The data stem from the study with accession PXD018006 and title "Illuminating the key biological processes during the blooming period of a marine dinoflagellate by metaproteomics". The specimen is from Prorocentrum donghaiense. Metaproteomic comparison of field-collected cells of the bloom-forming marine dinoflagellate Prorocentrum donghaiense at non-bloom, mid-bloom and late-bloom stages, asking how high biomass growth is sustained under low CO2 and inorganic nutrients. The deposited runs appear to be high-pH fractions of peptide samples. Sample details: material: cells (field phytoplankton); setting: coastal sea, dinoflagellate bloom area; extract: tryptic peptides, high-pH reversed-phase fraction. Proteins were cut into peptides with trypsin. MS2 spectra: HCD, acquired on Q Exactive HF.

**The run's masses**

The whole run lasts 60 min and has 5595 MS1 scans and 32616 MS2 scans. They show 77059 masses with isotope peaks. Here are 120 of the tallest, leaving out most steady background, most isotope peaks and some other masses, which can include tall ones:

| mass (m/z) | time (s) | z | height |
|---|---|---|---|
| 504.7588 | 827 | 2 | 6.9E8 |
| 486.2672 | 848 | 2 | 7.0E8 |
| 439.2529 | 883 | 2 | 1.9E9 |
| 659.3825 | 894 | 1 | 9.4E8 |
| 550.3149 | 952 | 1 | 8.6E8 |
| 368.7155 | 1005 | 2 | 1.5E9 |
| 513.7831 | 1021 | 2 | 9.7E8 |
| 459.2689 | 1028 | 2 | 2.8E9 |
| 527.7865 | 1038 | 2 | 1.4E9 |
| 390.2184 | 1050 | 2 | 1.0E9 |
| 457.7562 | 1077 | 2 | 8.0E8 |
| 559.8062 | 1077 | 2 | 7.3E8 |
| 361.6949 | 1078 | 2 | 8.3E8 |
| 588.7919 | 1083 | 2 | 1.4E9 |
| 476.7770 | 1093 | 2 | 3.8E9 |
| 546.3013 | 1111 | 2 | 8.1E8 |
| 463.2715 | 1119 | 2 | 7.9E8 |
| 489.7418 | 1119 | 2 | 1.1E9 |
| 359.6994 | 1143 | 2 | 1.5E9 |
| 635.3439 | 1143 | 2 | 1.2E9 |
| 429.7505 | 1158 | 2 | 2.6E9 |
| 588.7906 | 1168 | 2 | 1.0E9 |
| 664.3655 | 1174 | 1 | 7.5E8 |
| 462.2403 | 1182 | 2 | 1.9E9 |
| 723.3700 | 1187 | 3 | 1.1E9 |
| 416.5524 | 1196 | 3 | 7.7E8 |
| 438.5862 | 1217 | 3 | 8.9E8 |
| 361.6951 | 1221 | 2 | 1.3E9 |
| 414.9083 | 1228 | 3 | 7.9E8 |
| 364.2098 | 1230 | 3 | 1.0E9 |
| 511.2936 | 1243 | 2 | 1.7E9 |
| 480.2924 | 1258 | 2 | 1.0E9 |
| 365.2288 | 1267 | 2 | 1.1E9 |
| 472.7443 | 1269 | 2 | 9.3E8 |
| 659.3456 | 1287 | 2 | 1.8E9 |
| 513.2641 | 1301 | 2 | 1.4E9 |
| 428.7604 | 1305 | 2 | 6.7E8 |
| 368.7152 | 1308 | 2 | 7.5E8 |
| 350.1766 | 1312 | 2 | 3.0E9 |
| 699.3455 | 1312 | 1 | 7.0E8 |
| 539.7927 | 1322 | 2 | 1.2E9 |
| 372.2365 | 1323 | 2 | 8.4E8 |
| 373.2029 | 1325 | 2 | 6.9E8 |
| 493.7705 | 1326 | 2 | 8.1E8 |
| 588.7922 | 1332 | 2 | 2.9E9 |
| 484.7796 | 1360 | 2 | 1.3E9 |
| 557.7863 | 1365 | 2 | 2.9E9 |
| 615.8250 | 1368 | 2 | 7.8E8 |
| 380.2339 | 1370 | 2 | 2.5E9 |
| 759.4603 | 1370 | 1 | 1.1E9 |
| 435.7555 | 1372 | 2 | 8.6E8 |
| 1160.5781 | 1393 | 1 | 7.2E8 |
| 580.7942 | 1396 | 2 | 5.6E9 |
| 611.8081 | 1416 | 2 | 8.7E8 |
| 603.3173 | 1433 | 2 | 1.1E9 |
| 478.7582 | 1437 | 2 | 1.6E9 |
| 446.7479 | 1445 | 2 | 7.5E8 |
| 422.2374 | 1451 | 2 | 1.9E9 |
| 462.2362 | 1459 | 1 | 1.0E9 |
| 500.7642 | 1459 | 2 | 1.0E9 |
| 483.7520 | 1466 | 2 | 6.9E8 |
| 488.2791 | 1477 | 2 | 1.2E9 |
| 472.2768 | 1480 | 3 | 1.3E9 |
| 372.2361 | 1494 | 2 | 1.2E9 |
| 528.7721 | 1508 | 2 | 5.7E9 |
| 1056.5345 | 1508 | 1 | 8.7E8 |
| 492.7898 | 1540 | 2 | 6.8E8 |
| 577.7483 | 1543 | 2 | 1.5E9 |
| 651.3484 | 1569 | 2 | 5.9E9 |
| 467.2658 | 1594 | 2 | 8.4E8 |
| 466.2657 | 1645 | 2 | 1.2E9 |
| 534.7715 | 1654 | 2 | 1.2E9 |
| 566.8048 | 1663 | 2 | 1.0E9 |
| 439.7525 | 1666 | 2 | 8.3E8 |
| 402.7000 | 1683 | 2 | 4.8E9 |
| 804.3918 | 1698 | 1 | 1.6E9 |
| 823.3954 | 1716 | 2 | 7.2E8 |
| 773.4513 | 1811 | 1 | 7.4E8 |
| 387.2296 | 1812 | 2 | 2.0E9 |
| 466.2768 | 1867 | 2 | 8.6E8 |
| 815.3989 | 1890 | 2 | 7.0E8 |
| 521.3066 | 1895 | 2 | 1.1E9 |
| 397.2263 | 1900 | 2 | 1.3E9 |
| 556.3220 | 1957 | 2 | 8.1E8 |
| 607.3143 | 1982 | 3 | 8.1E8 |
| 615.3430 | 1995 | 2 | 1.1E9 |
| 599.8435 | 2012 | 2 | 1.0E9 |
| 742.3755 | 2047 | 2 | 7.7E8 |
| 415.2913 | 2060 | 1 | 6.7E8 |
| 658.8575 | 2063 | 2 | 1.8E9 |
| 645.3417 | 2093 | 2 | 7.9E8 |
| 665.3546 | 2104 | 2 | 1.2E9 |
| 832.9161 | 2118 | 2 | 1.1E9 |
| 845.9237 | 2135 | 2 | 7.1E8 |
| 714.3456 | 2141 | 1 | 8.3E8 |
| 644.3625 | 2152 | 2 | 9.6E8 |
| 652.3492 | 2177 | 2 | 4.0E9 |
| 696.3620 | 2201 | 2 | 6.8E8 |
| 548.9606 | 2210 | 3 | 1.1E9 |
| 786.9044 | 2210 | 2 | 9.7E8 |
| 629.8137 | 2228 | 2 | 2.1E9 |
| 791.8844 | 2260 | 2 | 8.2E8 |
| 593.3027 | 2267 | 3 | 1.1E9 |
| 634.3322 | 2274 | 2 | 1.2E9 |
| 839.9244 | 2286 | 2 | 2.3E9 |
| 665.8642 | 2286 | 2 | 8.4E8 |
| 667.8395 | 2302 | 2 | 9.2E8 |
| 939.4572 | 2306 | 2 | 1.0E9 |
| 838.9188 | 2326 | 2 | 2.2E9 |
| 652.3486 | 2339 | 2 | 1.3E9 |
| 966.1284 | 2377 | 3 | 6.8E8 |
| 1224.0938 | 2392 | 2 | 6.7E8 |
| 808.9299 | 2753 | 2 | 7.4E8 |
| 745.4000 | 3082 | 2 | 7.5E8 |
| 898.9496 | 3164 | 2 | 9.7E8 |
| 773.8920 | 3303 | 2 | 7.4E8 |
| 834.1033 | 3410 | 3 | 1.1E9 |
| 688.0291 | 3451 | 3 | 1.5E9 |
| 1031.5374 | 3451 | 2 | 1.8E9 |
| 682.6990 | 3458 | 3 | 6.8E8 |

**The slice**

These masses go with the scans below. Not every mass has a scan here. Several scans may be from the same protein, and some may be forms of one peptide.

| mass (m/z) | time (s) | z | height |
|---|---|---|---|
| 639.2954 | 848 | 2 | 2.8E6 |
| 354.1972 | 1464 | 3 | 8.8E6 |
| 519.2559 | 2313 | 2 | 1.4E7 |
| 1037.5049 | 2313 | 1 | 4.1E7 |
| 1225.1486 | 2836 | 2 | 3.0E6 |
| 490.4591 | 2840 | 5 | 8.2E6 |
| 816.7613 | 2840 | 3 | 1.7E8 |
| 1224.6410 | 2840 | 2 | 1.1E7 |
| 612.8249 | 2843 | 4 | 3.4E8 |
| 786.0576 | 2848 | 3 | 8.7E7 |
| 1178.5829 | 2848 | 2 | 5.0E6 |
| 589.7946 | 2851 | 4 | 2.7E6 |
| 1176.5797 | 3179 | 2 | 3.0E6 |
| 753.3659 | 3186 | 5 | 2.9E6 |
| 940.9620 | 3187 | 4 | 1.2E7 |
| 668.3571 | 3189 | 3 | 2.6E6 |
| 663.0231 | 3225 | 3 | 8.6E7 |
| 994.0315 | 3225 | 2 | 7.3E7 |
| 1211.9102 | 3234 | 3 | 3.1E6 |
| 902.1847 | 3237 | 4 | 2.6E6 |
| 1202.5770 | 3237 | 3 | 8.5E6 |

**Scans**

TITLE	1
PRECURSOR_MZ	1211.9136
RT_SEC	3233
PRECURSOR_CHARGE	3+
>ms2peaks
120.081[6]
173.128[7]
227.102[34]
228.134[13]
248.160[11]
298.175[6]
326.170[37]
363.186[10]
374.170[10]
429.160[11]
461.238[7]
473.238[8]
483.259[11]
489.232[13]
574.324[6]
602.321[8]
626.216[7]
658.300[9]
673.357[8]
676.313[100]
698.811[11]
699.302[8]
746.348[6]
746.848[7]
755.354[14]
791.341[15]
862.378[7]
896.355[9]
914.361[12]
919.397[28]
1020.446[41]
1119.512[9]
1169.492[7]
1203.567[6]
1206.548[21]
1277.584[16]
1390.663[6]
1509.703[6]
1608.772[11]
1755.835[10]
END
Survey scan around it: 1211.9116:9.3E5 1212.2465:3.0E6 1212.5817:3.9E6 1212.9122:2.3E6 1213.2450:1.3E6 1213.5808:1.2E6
Likeliest peptide: EM[Oxidation]AEHAAGTPSALNIVFPEVYLASVTGADPSEDTK (70%); alternatively EM[Oxidation]AAHAE[Methyl]GSPSALNIVFPEVYLASVTGADPSEDTK (10%); alternatively E[Methyl]M[Oxidation]AAHAEGSPSALNIVFPEVYLASVTGADPSEDTK (10%)
Ions assigned for the leading candidate:
m/z 120.081: imm. F
m/z 227.102: internal PE
m/z 228.134: internal LN
m/z 248.160: y2
m/z 326.170: internal PEV
m/z 363.186: y3
m/z 374.170: internal FPE
m/z 429.160: internal DPSE
m/z 473.238: internal VFPE
m/z 483.259: internal PSALN
m/z 489.232: internal PEVY
m/z 602.321: internal PEVYL
m/z 658.300: y6-H2O
m/z 673.357: internal PEVYLA
m/z 676.313: y6
m/z 698.811: b14++
m/z 746.348: b15-H2O++
m/z 746.848: b15-H2O++ iso1
m/z 755.354: b15++
m/z 791.341: y7
m/z 862.378: y8
m/z 896.355: b9-H2O
m/z 914.361: b9
m/z 919.397: y9
m/z 1020.446: y10
m/z 1119.512: y11
m/z 1169.492: b12
m/z 1206.548: y12
m/z 1277.584: y13
m/z 1390.663: y14
m/z 1509.703: b15
m/z 1608.772: b16
m/z 1755.835: b17

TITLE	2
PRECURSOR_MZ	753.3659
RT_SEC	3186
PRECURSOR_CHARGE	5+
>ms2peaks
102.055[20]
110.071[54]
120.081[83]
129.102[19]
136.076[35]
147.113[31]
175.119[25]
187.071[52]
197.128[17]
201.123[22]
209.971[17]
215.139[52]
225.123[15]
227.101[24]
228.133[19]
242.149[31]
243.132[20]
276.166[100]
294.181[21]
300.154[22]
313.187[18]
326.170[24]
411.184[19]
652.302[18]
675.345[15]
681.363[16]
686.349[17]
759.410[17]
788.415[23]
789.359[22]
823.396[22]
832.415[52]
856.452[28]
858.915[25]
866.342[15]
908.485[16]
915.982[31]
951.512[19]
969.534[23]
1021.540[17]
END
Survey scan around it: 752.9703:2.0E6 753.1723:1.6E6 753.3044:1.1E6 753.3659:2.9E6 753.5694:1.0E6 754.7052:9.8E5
Likeliest peptide: EMAAHAEGSPSALN[Deamidated]IVFPEVYLASVTGADPSEDTKR selected as M+2 (40%); alternatively EMAAHAEGSPSALNIVFPEVYLASVTGADPSEDTKR selected as M+3 (5%)
Ions assigned for the leading candidate:
m/z 102.055: a1
m/z 110.071: imm. H
m/z 120.081: imm. F
m/z 136.076: imm. Y
m/z 175.119: y1
m/z 300.154: internal ALN[Deamidated]
m/z 326.170: internal PEV
m/z 411.184: internal MAAH
m/z 832.415: y7
m/z 866.342: b9-H2O

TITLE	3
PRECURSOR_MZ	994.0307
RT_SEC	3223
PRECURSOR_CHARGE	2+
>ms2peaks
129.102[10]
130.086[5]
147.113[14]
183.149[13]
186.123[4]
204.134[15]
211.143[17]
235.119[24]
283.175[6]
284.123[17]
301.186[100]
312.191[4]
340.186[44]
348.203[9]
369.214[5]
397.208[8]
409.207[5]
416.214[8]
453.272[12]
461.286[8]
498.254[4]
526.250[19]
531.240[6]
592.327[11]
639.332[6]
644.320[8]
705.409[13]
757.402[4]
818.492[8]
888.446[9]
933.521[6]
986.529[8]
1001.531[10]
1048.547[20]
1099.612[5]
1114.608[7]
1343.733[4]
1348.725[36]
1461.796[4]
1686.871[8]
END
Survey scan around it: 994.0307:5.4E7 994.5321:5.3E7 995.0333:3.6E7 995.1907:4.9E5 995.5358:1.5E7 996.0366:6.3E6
Likeliest peptide: DAPLELPHIIMIIDDPGK (99%)
Ions assigned:
m/z 129.102: y1-H2O
m/z 130.086: y1-NH3
m/z 147.113: y1
m/z 183.149: internal PL-CO
m/z 186.123: y2-H2O
m/z 204.134: y2
m/z 211.143: internal PL
m/z 235.119: internal PH
m/z 283.175: y3-H2O
m/z 284.123: b3
m/z 301.186: y3
m/z 340.186: internal PLE
m/z 348.203: internal LPH
m/z 369.214: a4
m/z 397.208: b4
m/z 416.214: y4
m/z 453.272: internal PLEL
m/z 461.286: internal LPHI
m/z 498.254: a5
m/z 526.250: b5
m/z 531.240: y5
m/z 592.327: internal PHIIM
m/z 639.332: b6
m/z 644.320: y6
m/z 705.409: internal PHIIMI
m/z 757.402: y7
m/z 888.446: y8
m/z 986.529: b9
m/z 1001.531: y9
m/z 1099.612: b10
m/z 1114.608: y10
m/z 1343.733: b12
m/z 1348.725: y12
m/z 1461.796: y13
m/z 1686.871: b15

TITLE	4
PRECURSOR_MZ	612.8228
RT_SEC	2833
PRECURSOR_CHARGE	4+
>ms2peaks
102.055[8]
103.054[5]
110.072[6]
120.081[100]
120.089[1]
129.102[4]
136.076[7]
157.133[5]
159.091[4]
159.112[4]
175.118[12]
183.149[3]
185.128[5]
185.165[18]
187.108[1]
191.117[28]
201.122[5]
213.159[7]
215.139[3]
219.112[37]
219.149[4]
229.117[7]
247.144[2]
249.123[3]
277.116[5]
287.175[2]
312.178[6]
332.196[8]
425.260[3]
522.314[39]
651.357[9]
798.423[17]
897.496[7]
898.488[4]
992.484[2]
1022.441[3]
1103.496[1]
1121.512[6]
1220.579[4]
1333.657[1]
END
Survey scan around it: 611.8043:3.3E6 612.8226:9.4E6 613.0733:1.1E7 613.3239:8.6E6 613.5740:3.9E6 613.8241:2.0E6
Likeliest peptide: FALVELQNLHDDGVVFEPIHR (90%)
Ions assigned:
m/z 102.055: imm. E
m/z 110.072: imm. H
m/z 120.081: imm. F
m/z 157.133: internal AL-CO
m/z 175.118: y1
m/z 185.128: internal AL
m/z 185.165: internal LV-CO
m/z 191.117: a2
m/z 201.122: internal VE-CO
m/z 213.159: internal LV
m/z 219.112: b2
m/z 219.149: internal VF-CO
m/z 229.117: internal VE
m/z 247.144: internal VF
m/z 249.123: internal FE-CO
m/z 277.116: internal FE
m/z 312.178: y2
m/z 332.196: b3
m/z 425.260: y3
m/z 522.314: y4
m/z 651.357: y5
m/z 798.423: y6
m/z 897.496: y7

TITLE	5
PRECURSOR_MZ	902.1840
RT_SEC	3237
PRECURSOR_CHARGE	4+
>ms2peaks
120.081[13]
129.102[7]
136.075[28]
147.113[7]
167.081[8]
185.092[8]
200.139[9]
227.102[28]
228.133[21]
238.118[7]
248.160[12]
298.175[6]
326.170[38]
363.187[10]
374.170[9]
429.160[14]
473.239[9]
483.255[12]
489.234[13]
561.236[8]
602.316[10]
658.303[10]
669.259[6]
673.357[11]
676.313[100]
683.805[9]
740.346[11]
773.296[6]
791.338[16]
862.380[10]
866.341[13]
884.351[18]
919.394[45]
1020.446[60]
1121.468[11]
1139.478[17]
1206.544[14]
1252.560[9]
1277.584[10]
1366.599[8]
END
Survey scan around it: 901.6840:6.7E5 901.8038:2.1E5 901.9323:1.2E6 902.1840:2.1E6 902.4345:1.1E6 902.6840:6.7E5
Likeliest peptide: EMAAHAEGSPSALNIVFPEVYLASVTGADPSEDTK selected as M+2 (90%)
Ions assigned:
m/z 120.081: imm. F
m/z 129.102: y1-H2O
m/z 136.075: imm. Y
m/z 147.113: y1
m/z 167.081: internal SP-H2O
m/z 185.092: internal SP
m/z 200.139: internal LN-CO
m/z 227.102: internal PE
m/z 228.133: internal LN
m/z 248.160: y2
m/z 326.170: internal PEV
m/z 363.187: y3
m/z 374.170: internal FPE
m/z 429.160: internal DPSE
m/z 473.239: internal VFPE
m/z 483.255: internal PSALN
m/z 489.234: internal PEVY
m/z 561.236: b12-H2O++
m/z 602.316: internal PEVYL
m/z 658.303: y6-H2O
m/z 673.357: internal PEVYLA
m/z 676.313: y6
m/z 683.805: b14++
m/z 740.346: b15++
m/z 791.338: y7
m/z 862.380: y8
m/z 866.341: b9-H2O
m/z 884.351: b9
m/z 919.394: y9
m/z 1020.446: y10
m/z 1121.468: b12-H2O
m/z 1139.478: b12
m/z 1206.544: y12
m/z 1252.560: b13
m/z 1277.584: y13
m/z 1366.599: b14

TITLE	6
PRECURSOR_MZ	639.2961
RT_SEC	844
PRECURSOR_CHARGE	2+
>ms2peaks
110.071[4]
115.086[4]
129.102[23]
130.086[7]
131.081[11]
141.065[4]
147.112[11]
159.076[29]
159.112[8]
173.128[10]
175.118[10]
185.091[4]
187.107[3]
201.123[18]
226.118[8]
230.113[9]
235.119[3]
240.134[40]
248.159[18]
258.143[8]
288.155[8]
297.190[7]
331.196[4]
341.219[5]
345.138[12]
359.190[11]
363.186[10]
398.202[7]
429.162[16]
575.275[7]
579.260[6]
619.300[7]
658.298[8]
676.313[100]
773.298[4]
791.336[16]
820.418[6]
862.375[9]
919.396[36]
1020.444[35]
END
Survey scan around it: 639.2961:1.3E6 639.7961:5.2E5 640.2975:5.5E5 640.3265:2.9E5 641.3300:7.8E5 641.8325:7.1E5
Likeliest peptide: ASVTGADPSEDTK (99%)
Ions assigned:
m/z 129.102: y1-H2O
m/z 130.086: y1-NH3
m/z 131.081: a2
m/z 141.065: b2-H2O
m/z 147.112: y1
m/z 159.076: b2
m/z 159.112: internal SV-CO
m/z 173.128: internal VT-CO
m/z 185.091: internal PS
m/z 187.107: internal SV
m/z 201.123: internal VT
m/z 230.113: internal TGA
m/z 240.134: b3-H2O
m/z 248.159: y2
m/z 258.143: b3
m/z 288.155: internal SVT
m/z 331.196: a4
m/z 345.138: internal TGAD
m/z 359.190: b4
m/z 363.186: y3
m/z 398.202: b5-H2O
m/z 429.162: internal DPSE
m/z 579.260: y5
m/z 658.298: y6-H2O
m/z 676.313: y6
m/z 791.336: y7
m/z 862.375: y8
m/z 919.396: y9
m/z 1020.444: y10

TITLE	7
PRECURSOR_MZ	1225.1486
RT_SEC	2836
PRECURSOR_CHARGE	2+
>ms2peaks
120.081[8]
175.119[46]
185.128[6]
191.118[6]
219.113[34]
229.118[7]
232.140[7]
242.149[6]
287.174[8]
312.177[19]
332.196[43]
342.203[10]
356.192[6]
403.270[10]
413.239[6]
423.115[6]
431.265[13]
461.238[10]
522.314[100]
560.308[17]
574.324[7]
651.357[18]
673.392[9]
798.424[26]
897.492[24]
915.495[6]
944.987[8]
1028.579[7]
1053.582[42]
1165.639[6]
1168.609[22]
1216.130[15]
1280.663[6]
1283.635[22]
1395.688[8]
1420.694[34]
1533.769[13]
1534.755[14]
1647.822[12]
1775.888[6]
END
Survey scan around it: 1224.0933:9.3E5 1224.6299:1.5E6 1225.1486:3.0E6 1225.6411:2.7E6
Likeliest peptide: FALVELQNLHDDGVVFEPIHR selected as M+1 (90%)
Ions assigned:
m/z 120.081: imm. F
m/z 175.119: y1
m/z 185.128: internal AL
m/z 191.118: a2
m/z 219.113: b2
m/z 229.118: internal VE
m/z 242.149: internal LQ
m/z 312.177: y2
m/z 332.196: b3
m/z 342.203: internal LVE
m/z 356.192: internal LQN
m/z 403.270: a4
m/z 413.239: internal ALVE
m/z 431.265: b4
m/z 522.314: y4
m/z 560.308: b5
m/z 651.357: y5
m/z 673.392: b6
m/z 798.424: y6
m/z 897.492: y7
m/z 915.495: b8
m/z 944.987: y16++
m/z 1028.579: b9
m/z 1053.582: y9
m/z 1165.639: b10
m/z 1168.609: y10
m/z 1216.130: parent-NH3++
m/z 1280.663: b11
m/z 1283.635: y11
m/z 1395.688: b12
m/z 1420.694: y12
m/z 1533.769: y13
m/z 1534.755: b14-NH3
m/z 1647.822: y14
m/z 1775.888: y15

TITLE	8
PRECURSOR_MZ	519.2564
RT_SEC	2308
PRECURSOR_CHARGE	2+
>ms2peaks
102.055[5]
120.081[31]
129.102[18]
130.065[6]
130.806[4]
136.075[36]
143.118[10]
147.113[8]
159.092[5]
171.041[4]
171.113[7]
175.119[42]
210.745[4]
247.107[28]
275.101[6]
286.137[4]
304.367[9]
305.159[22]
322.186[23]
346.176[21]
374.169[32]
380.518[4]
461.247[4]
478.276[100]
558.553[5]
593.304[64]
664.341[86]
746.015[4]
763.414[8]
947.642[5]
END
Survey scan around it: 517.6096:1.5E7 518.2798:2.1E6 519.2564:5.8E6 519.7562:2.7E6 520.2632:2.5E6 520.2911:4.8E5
Likeliest peptide: [Gln->pyro-Glu]-QYVADGVFR (99%)
Ions assigned:
m/z 120.081: imm. F
m/z 136.075: imm. Y
m/z 143.118: internal VA-CO
m/z 171.113: internal VA
m/z 175.119: y1
m/z 247.107: a2
m/z 275.101: b2
m/z 286.137: internal VAD
m/z 305.159: y2-NH3
m/z 322.186: y2
m/z 346.176: a3
m/z 374.169: b3
m/z 461.247: y4-NH3
m/z 478.276: y4
m/z 593.304: y5
m/z 664.341: y6
m/z 763.414: y7

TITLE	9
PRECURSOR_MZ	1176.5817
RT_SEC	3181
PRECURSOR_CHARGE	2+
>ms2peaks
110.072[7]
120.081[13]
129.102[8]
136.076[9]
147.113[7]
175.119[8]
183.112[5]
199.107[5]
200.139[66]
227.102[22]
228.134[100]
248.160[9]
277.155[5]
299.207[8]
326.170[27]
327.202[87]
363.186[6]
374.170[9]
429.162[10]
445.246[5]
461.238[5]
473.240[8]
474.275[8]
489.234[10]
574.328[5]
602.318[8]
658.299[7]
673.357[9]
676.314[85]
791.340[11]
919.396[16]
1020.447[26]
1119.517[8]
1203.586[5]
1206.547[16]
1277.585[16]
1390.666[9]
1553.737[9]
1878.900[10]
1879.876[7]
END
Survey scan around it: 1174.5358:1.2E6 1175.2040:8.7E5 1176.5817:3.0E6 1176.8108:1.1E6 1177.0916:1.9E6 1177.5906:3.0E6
Against scan 6, this peptide measures about 1074.57 Da heavier. Shared peaks include that scan's y1, y2, y3, y6, y7, y9 and y10.
Likeliest peptide: NIVFPEVYLASVTGADPSEDTK (99%)
Ions assigned:
m/z 120.081: imm. F
m/z 129.102: y1-H2O
m/z 136.076: imm. Y
m/z 147.113: y1
m/z 199.107: internal PE-CO
m/z 200.139: a2
m/z 227.102: internal PE
m/z 228.134: b2
m/z 248.160: y2
m/z 277.155: internal YL
m/z 299.207: a3
m/z 326.170: internal PEV
m/z 327.202: b3
m/z 363.186: y3
m/z 374.170: internal FPE
m/z 429.162: internal DPSE
m/z 473.240: internal VFPE
m/z 474.275: b4
m/z 489.234: internal PEVY
m/z 602.318: internal PEVYL
m/z 658.299: y6-H2O
m/z 673.357: internal PEVYLA
m/z 676.314: y6
m/z 791.340: y7
m/z 919.396: y9
m/z 1020.447: y10
m/z 1119.517: y11
m/z 1206.547: y12
m/z 1277.585: y13
m/z 1390.666: y14
m/z 1553.737: y15
m/z 1878.900: y18

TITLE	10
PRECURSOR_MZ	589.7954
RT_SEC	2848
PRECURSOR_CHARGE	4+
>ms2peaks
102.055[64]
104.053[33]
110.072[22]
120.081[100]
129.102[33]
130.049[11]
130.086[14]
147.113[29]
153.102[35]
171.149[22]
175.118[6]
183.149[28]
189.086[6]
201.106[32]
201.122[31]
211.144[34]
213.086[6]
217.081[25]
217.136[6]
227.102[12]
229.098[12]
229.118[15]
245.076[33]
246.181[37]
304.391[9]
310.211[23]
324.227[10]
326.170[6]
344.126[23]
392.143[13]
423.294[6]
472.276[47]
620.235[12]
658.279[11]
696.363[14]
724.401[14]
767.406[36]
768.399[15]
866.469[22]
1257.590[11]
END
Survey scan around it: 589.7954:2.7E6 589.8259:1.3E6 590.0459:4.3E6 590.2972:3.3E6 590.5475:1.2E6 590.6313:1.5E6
Likeliest peptide: LPIVSMTEPMDEFVASHPEVK (99%)
Ions assigned:
m/z 102.055: imm. E
m/z 104.053: imm. M
m/z 110.072: imm. H
m/z 120.081: imm. F
m/z 129.102: y1-H2O
m/z 130.086: y1-NH3
m/z 147.113: y1
m/z 183.149: a2
m/z 201.106: internal PM-CO
m/z 201.122: internal EV-CO
m/z 211.144: b2
m/z 217.081: internal DE-CO
m/z 227.102: internal EP
m/z 229.098: internal PM
m/z 229.118: internal EV
m/z 245.076: internal DE
m/z 246.181: y2
m/z 310.211: internal PIV
m/z 324.227: b3
m/z 326.170: internal PEV
m/z 344.126: internal PMD
m/z 392.143: internal DEF
m/z 423.294: b4
m/z 472.276: y4
m/z 620.235: internal PMDEF
m/z 696.363: y6
m/z 724.401: b7-H2O
m/z 767.406: y7
m/z 866.469: y8

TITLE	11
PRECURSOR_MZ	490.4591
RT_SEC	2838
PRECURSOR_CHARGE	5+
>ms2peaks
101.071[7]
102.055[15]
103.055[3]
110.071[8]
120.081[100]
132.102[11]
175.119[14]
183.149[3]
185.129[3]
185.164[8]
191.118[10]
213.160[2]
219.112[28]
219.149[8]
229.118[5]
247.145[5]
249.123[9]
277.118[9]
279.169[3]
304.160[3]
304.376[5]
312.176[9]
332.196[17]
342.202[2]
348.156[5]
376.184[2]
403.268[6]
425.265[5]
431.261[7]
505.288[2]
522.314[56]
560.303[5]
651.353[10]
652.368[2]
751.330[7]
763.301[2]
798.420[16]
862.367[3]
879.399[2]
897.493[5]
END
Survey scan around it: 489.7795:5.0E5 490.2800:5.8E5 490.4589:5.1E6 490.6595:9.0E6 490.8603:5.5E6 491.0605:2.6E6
Same neutral mass as scan 4, at another charge and at about the same time. Recurring here: that scan's b3, y1, y2, y3, y4, y5, y6 and y7.
Likeliest peptide: FALVELQNLHDDGVVFEPIHR (99%)
Ions assigned:
m/z 101.071: imm. Q
m/z 102.055: imm. E
m/z 110.071: imm. H
m/z 120.081: imm. F
m/z 175.119: y1
m/z 185.129: internal AL
m/z 185.164: internal LV-CO
m/z 191.118: a2
m/z 213.160: internal LV
m/z 219.112: b2
m/z 219.149: internal VF-CO
m/z 229.118: internal VE
m/z 247.145: internal VF
m/z 249.123: internal FE-CO
m/z 277.118: internal FE
m/z 312.176: y2
m/z 332.196: b3
m/z 342.202: internal LVE
m/z 376.184: internal VFE
m/z 403.268: a4
m/z 425.265: y3
m/z 431.261: b4
m/z 505.288: y4-NH3
m/z 522.314: y4
m/z 560.303: b5
m/z 651.353: y5
m/z 798.420: y6
m/z 897.493: y7

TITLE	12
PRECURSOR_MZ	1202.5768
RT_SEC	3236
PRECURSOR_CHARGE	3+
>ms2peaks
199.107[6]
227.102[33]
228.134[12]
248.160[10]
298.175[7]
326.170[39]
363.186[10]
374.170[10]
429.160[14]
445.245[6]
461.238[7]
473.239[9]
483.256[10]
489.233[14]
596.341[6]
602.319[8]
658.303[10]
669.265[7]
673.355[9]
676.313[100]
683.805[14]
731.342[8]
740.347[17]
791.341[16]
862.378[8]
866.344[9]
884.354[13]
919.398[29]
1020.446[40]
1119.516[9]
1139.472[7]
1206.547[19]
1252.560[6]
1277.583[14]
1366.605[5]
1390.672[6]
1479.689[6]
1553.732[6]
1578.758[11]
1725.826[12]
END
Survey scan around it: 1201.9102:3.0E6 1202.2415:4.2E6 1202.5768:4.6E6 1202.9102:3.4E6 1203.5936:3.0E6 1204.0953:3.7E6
Likeliest peptide: EMAAHAEGSPSALNIVFPEVYLASVTGADPSEDTK selected as M+2 (98%)
Ions assigned:
m/z 199.107: internal PE-CO
m/z 227.102: internal PE
m/z 228.134: internal LN
m/z 248.160: y2
m/z 326.170: internal PEV
m/z 363.186: y3
m/z 374.170: internal FPE
m/z 429.160: internal DPSE
m/z 473.239: internal VFPE
m/z 483.256: internal PSALN
m/z 489.233: internal PEVY
m/z 596.341: internal PSALNI
m/z 602.319: internal PEVYL
m/z 658.303: y6-H2O
m/z 673.355: internal PEVYLA
m/z 676.313: y6
m/z 683.805: b14++
m/z 731.342: b15-H2O++
m/z 740.347: b15++
m/z 791.341: y7
m/z 862.378: y8
m/z 866.344: b9-H2O
m/z 884.354: b9
m/z 919.398: y9
m/z 1020.446: y10
m/z 1119.516: y11
m/z 1139.472: b12
m/z 1206.547: y12
m/z 1252.560: b13
m/z 1277.583: y13
m/z 1366.605: b14
m/z 1390.672: y14
m/z 1479.689: b15
m/z 1553.732: y15
m/z 1578.758: b16
m/z 1725.826: b17

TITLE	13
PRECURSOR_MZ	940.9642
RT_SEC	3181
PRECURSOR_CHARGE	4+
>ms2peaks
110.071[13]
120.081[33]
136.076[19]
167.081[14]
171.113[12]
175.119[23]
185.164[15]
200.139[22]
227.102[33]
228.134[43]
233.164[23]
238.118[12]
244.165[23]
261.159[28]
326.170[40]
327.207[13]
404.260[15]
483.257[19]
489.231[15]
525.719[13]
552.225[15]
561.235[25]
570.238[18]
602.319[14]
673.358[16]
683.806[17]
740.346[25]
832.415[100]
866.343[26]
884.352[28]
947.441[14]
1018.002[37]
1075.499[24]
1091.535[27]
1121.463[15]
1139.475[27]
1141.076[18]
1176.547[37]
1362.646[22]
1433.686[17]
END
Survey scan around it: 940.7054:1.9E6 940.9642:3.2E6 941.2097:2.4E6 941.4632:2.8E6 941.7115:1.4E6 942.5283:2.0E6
Likeliest peptide: EMAAHAEGSPSALNIVFPEVYLASVTGADPSEDTKR selected as M+1 (90%)
Ions assigned:
m/z 110.071: imm. H
m/z 120.081: imm. F
m/z 136.076: imm. Y
m/z 175.119: y1
m/z 200.139: internal LN-CO
m/z 227.102: internal PE
m/z 228.134: internal LN
m/z 326.170: internal PEV
m/z 404.260: y3
m/z 483.257: internal PSALN
m/z 489.231: internal PEVY
m/z 525.719: b11-H2O++
m/z 561.235: b12-H2O++
m/z 570.238: b12++
m/z 602.319: internal PEVYL
m/z 673.358: internal PEVYLA
m/z 683.806: b14++
m/z 740.346: b15++
m/z 832.415: y7
m/z 866.343: b9-H2O
m/z 884.352: b9
m/z 947.441: y8
m/z 1018.002: y19++
m/z 1075.499: y10
m/z 1091.535: y20++
m/z 1121.463: b12-H2O
m/z 1139.475: b12
m/z 1141.076: y21++
m/z 1176.547: y11
m/z 1362.646: y13
m/z 1433.686: y14

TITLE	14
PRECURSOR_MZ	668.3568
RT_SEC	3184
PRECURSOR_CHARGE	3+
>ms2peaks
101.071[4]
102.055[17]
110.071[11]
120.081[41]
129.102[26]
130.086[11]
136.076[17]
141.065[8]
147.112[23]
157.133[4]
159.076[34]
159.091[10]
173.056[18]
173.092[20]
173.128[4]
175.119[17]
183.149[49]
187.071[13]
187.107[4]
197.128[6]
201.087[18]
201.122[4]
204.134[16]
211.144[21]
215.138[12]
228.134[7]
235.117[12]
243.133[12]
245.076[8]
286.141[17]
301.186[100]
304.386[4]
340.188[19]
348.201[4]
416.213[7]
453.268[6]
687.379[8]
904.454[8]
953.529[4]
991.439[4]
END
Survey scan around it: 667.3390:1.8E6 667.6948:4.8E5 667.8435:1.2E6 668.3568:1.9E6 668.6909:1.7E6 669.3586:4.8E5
Compared with scan 3, this peptide measures about 16.00 Da heavier. The peaks in common include that scan's y1, y2, y3 and y4.
Likeliest peptide: DAPLELPHIIM[Oxidation]IIDDPGK (90%)
Ions assigned:
m/z 102.055: imm. E
m/z 110.071: imm. H
m/z 129.102: y1-H2O
m/z 130.086: y1-NH3
m/z 147.112: y1
m/z 159.076: a2
m/z 187.071: b2
m/z 187.107: y2-NH3
m/z 204.134: y2
m/z 301.186: y3
m/z 340.188: internal PLE
m/z 348.201: internal LPH
m/z 416.213: y4
m/z 453.268: internal PLEL
m/z 687.379: internal PLELPH
m/z 953.529: y9-CH4SO

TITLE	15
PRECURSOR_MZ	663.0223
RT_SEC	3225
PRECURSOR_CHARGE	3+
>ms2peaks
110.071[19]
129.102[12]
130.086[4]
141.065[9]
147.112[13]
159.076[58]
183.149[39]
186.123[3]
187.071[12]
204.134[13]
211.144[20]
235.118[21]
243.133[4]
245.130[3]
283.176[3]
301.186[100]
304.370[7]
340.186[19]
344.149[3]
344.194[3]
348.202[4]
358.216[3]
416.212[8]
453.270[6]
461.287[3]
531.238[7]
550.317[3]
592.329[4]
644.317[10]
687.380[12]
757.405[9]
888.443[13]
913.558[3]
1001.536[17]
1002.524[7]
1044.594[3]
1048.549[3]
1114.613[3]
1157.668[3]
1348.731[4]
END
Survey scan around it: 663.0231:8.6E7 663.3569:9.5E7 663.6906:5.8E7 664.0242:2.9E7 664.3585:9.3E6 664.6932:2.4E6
Same neutral mass as scan 3, in a different charge state and at about the same time. Shared peaks include that scan's y4, y5, y6, y7, y8, y9, y10 and y12.
Likeliest peptide: DAPLELPHIIMIIDDPGK (99%)
Ions assigned:
m/z 110.071: imm. H
m/z 129.102: y1-H2O
m/z 130.086: y1-NH3
m/z 147.112: y1
m/z 159.076: a2
m/z 183.149: internal PL-CO
m/z 186.123: y2-H2O
m/z 187.071: b2
m/z 204.134: y2
m/z 211.144: internal PL
m/z 235.118: internal PH
m/z 243.133: internal LE
m/z 245.130: internal IM
m/z 283.176: y3-H2O
m/z 301.186: y3
m/z 340.186: internal PLE
m/z 348.202: internal LPH
m/z 358.216: internal IIM
m/z 416.212: y4
m/z 453.270: internal PLEL
m/z 461.287: internal LPHI
m/z 531.238: y5
m/z 550.317: b10++
m/z 592.329: internal PHIIM
m/z 644.317: y6
m/z 687.380: internal PLELPH
m/z 757.405: y7
m/z 888.443: y8
m/z 1001.536: y9
m/z 1114.613: y10
m/z 1348.731: y12

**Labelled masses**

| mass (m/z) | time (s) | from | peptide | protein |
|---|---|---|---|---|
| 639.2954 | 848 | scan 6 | ASVTGADPSEDTK | DUF1015 domain-containing protein (A0ABN9S343) |
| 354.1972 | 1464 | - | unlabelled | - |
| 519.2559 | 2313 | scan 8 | [Gln->pyro-Glu]-QYVADGVFR | DUF1015 domain-containing protein (A0ABN9S343) |
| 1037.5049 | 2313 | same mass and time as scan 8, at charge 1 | [Gln->pyro-Glu]-QYVADGVFR | DUF1015 domain-containing protein (A0ABN9S343) |
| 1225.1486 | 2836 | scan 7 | FALVELQNLHDDGVVFEPIHR selected as M+1 | DUF1015 domain-containing protein (A0ABN9S343) |
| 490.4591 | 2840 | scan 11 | FALVELQNLHDDGVVFEPIHR | DUF1015 domain-containing protein (A0ABN9S343) |
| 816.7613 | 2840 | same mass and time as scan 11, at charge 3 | FALVELQNLHDDGVVFEPIHR | DUF1015 domain-containing protein (A0ABN9S343) |
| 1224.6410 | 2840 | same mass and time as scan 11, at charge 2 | FALVELQNLHDDGVVFEPIHR | DUF1015 domain-containing protein (A0ABN9S343) |
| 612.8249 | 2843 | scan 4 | FALVELQNLHDDGVVFEPIHR | DUF1015 domain-containing protein (A0ABN9S343) |
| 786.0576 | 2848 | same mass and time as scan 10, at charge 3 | LPIVSMTEPMDEFVASHPEVK | a variant or close relative of DUF1015 domain-containing protein (A0ABN9S343) |
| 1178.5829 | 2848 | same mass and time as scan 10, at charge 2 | LPIVSMTEPMDEFVASHPEVK | a variant or close relative of DUF1015 domain-containing protein (A0ABN9S343) |
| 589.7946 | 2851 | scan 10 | LPIVSMTEPMDEFVASHPEVK | a variant or close relative of DUF1015 domain-containing protein (A0ABN9S343) |
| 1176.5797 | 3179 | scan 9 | NIVFPEVYLASVTGADPSEDTK | DUF1015 domain-containing protein (A0ABN9S343) |
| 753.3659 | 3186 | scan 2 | EMAAHAEGSPSALN[Deamidated]IVFPEVYLASVTGADPSEDTKR selected as M+2 (only a guess) | DUF1015 domain-containing protein (A0ABN9S343), if the peptide is right |
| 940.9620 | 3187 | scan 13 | EMAAHAEGSPSALNIVFPEVYLASVTGADPSEDTKR selected as M+1 | DUF1015 domain-containing protein (A0ABN9S343) |
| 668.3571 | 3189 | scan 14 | DAPLELPHIIM[Oxidation]IIDDPGK | DUF1015 domain-containing protein (A0ABN9S343) |
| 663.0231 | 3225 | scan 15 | DAPLELPHIIMIIDDPGK | DUF1015 domain-containing protein (A0ABN9S343) |
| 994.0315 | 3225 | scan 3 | DAPLELPHIIMIIDDPGK | DUF1015 domain-containing protein (A0ABN9S343) |
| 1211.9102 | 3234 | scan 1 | EM[Oxidation]AEHAAGTPSALNIVFPEVYLASVTGADPSEDTK (uncertain) | - |
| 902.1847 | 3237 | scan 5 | EMAAHAEGSPSALNIVFPEVYLASVTGADPSEDTK selected as M+2 | DUF1015 domain-containing protein (A0ABN9S343) |
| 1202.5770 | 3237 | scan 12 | EMAAHAEGSPSALNIVFPEVYLASVTGADPSEDTK selected as M+2 | DUF1015 domain-containing protein (A0ABN9S343) |

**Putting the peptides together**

- Scans 3, 4, 5, 6, 7, 8, 9, 10, 11, 12, 13, 14 and 15: 8 peptides of DUF1015 domain-containing protein (PCOR1329_LOCUS25043, A0ABN9S343, Prorocentrum cordatum) or of its close relatives. Scan 2 may belong here too.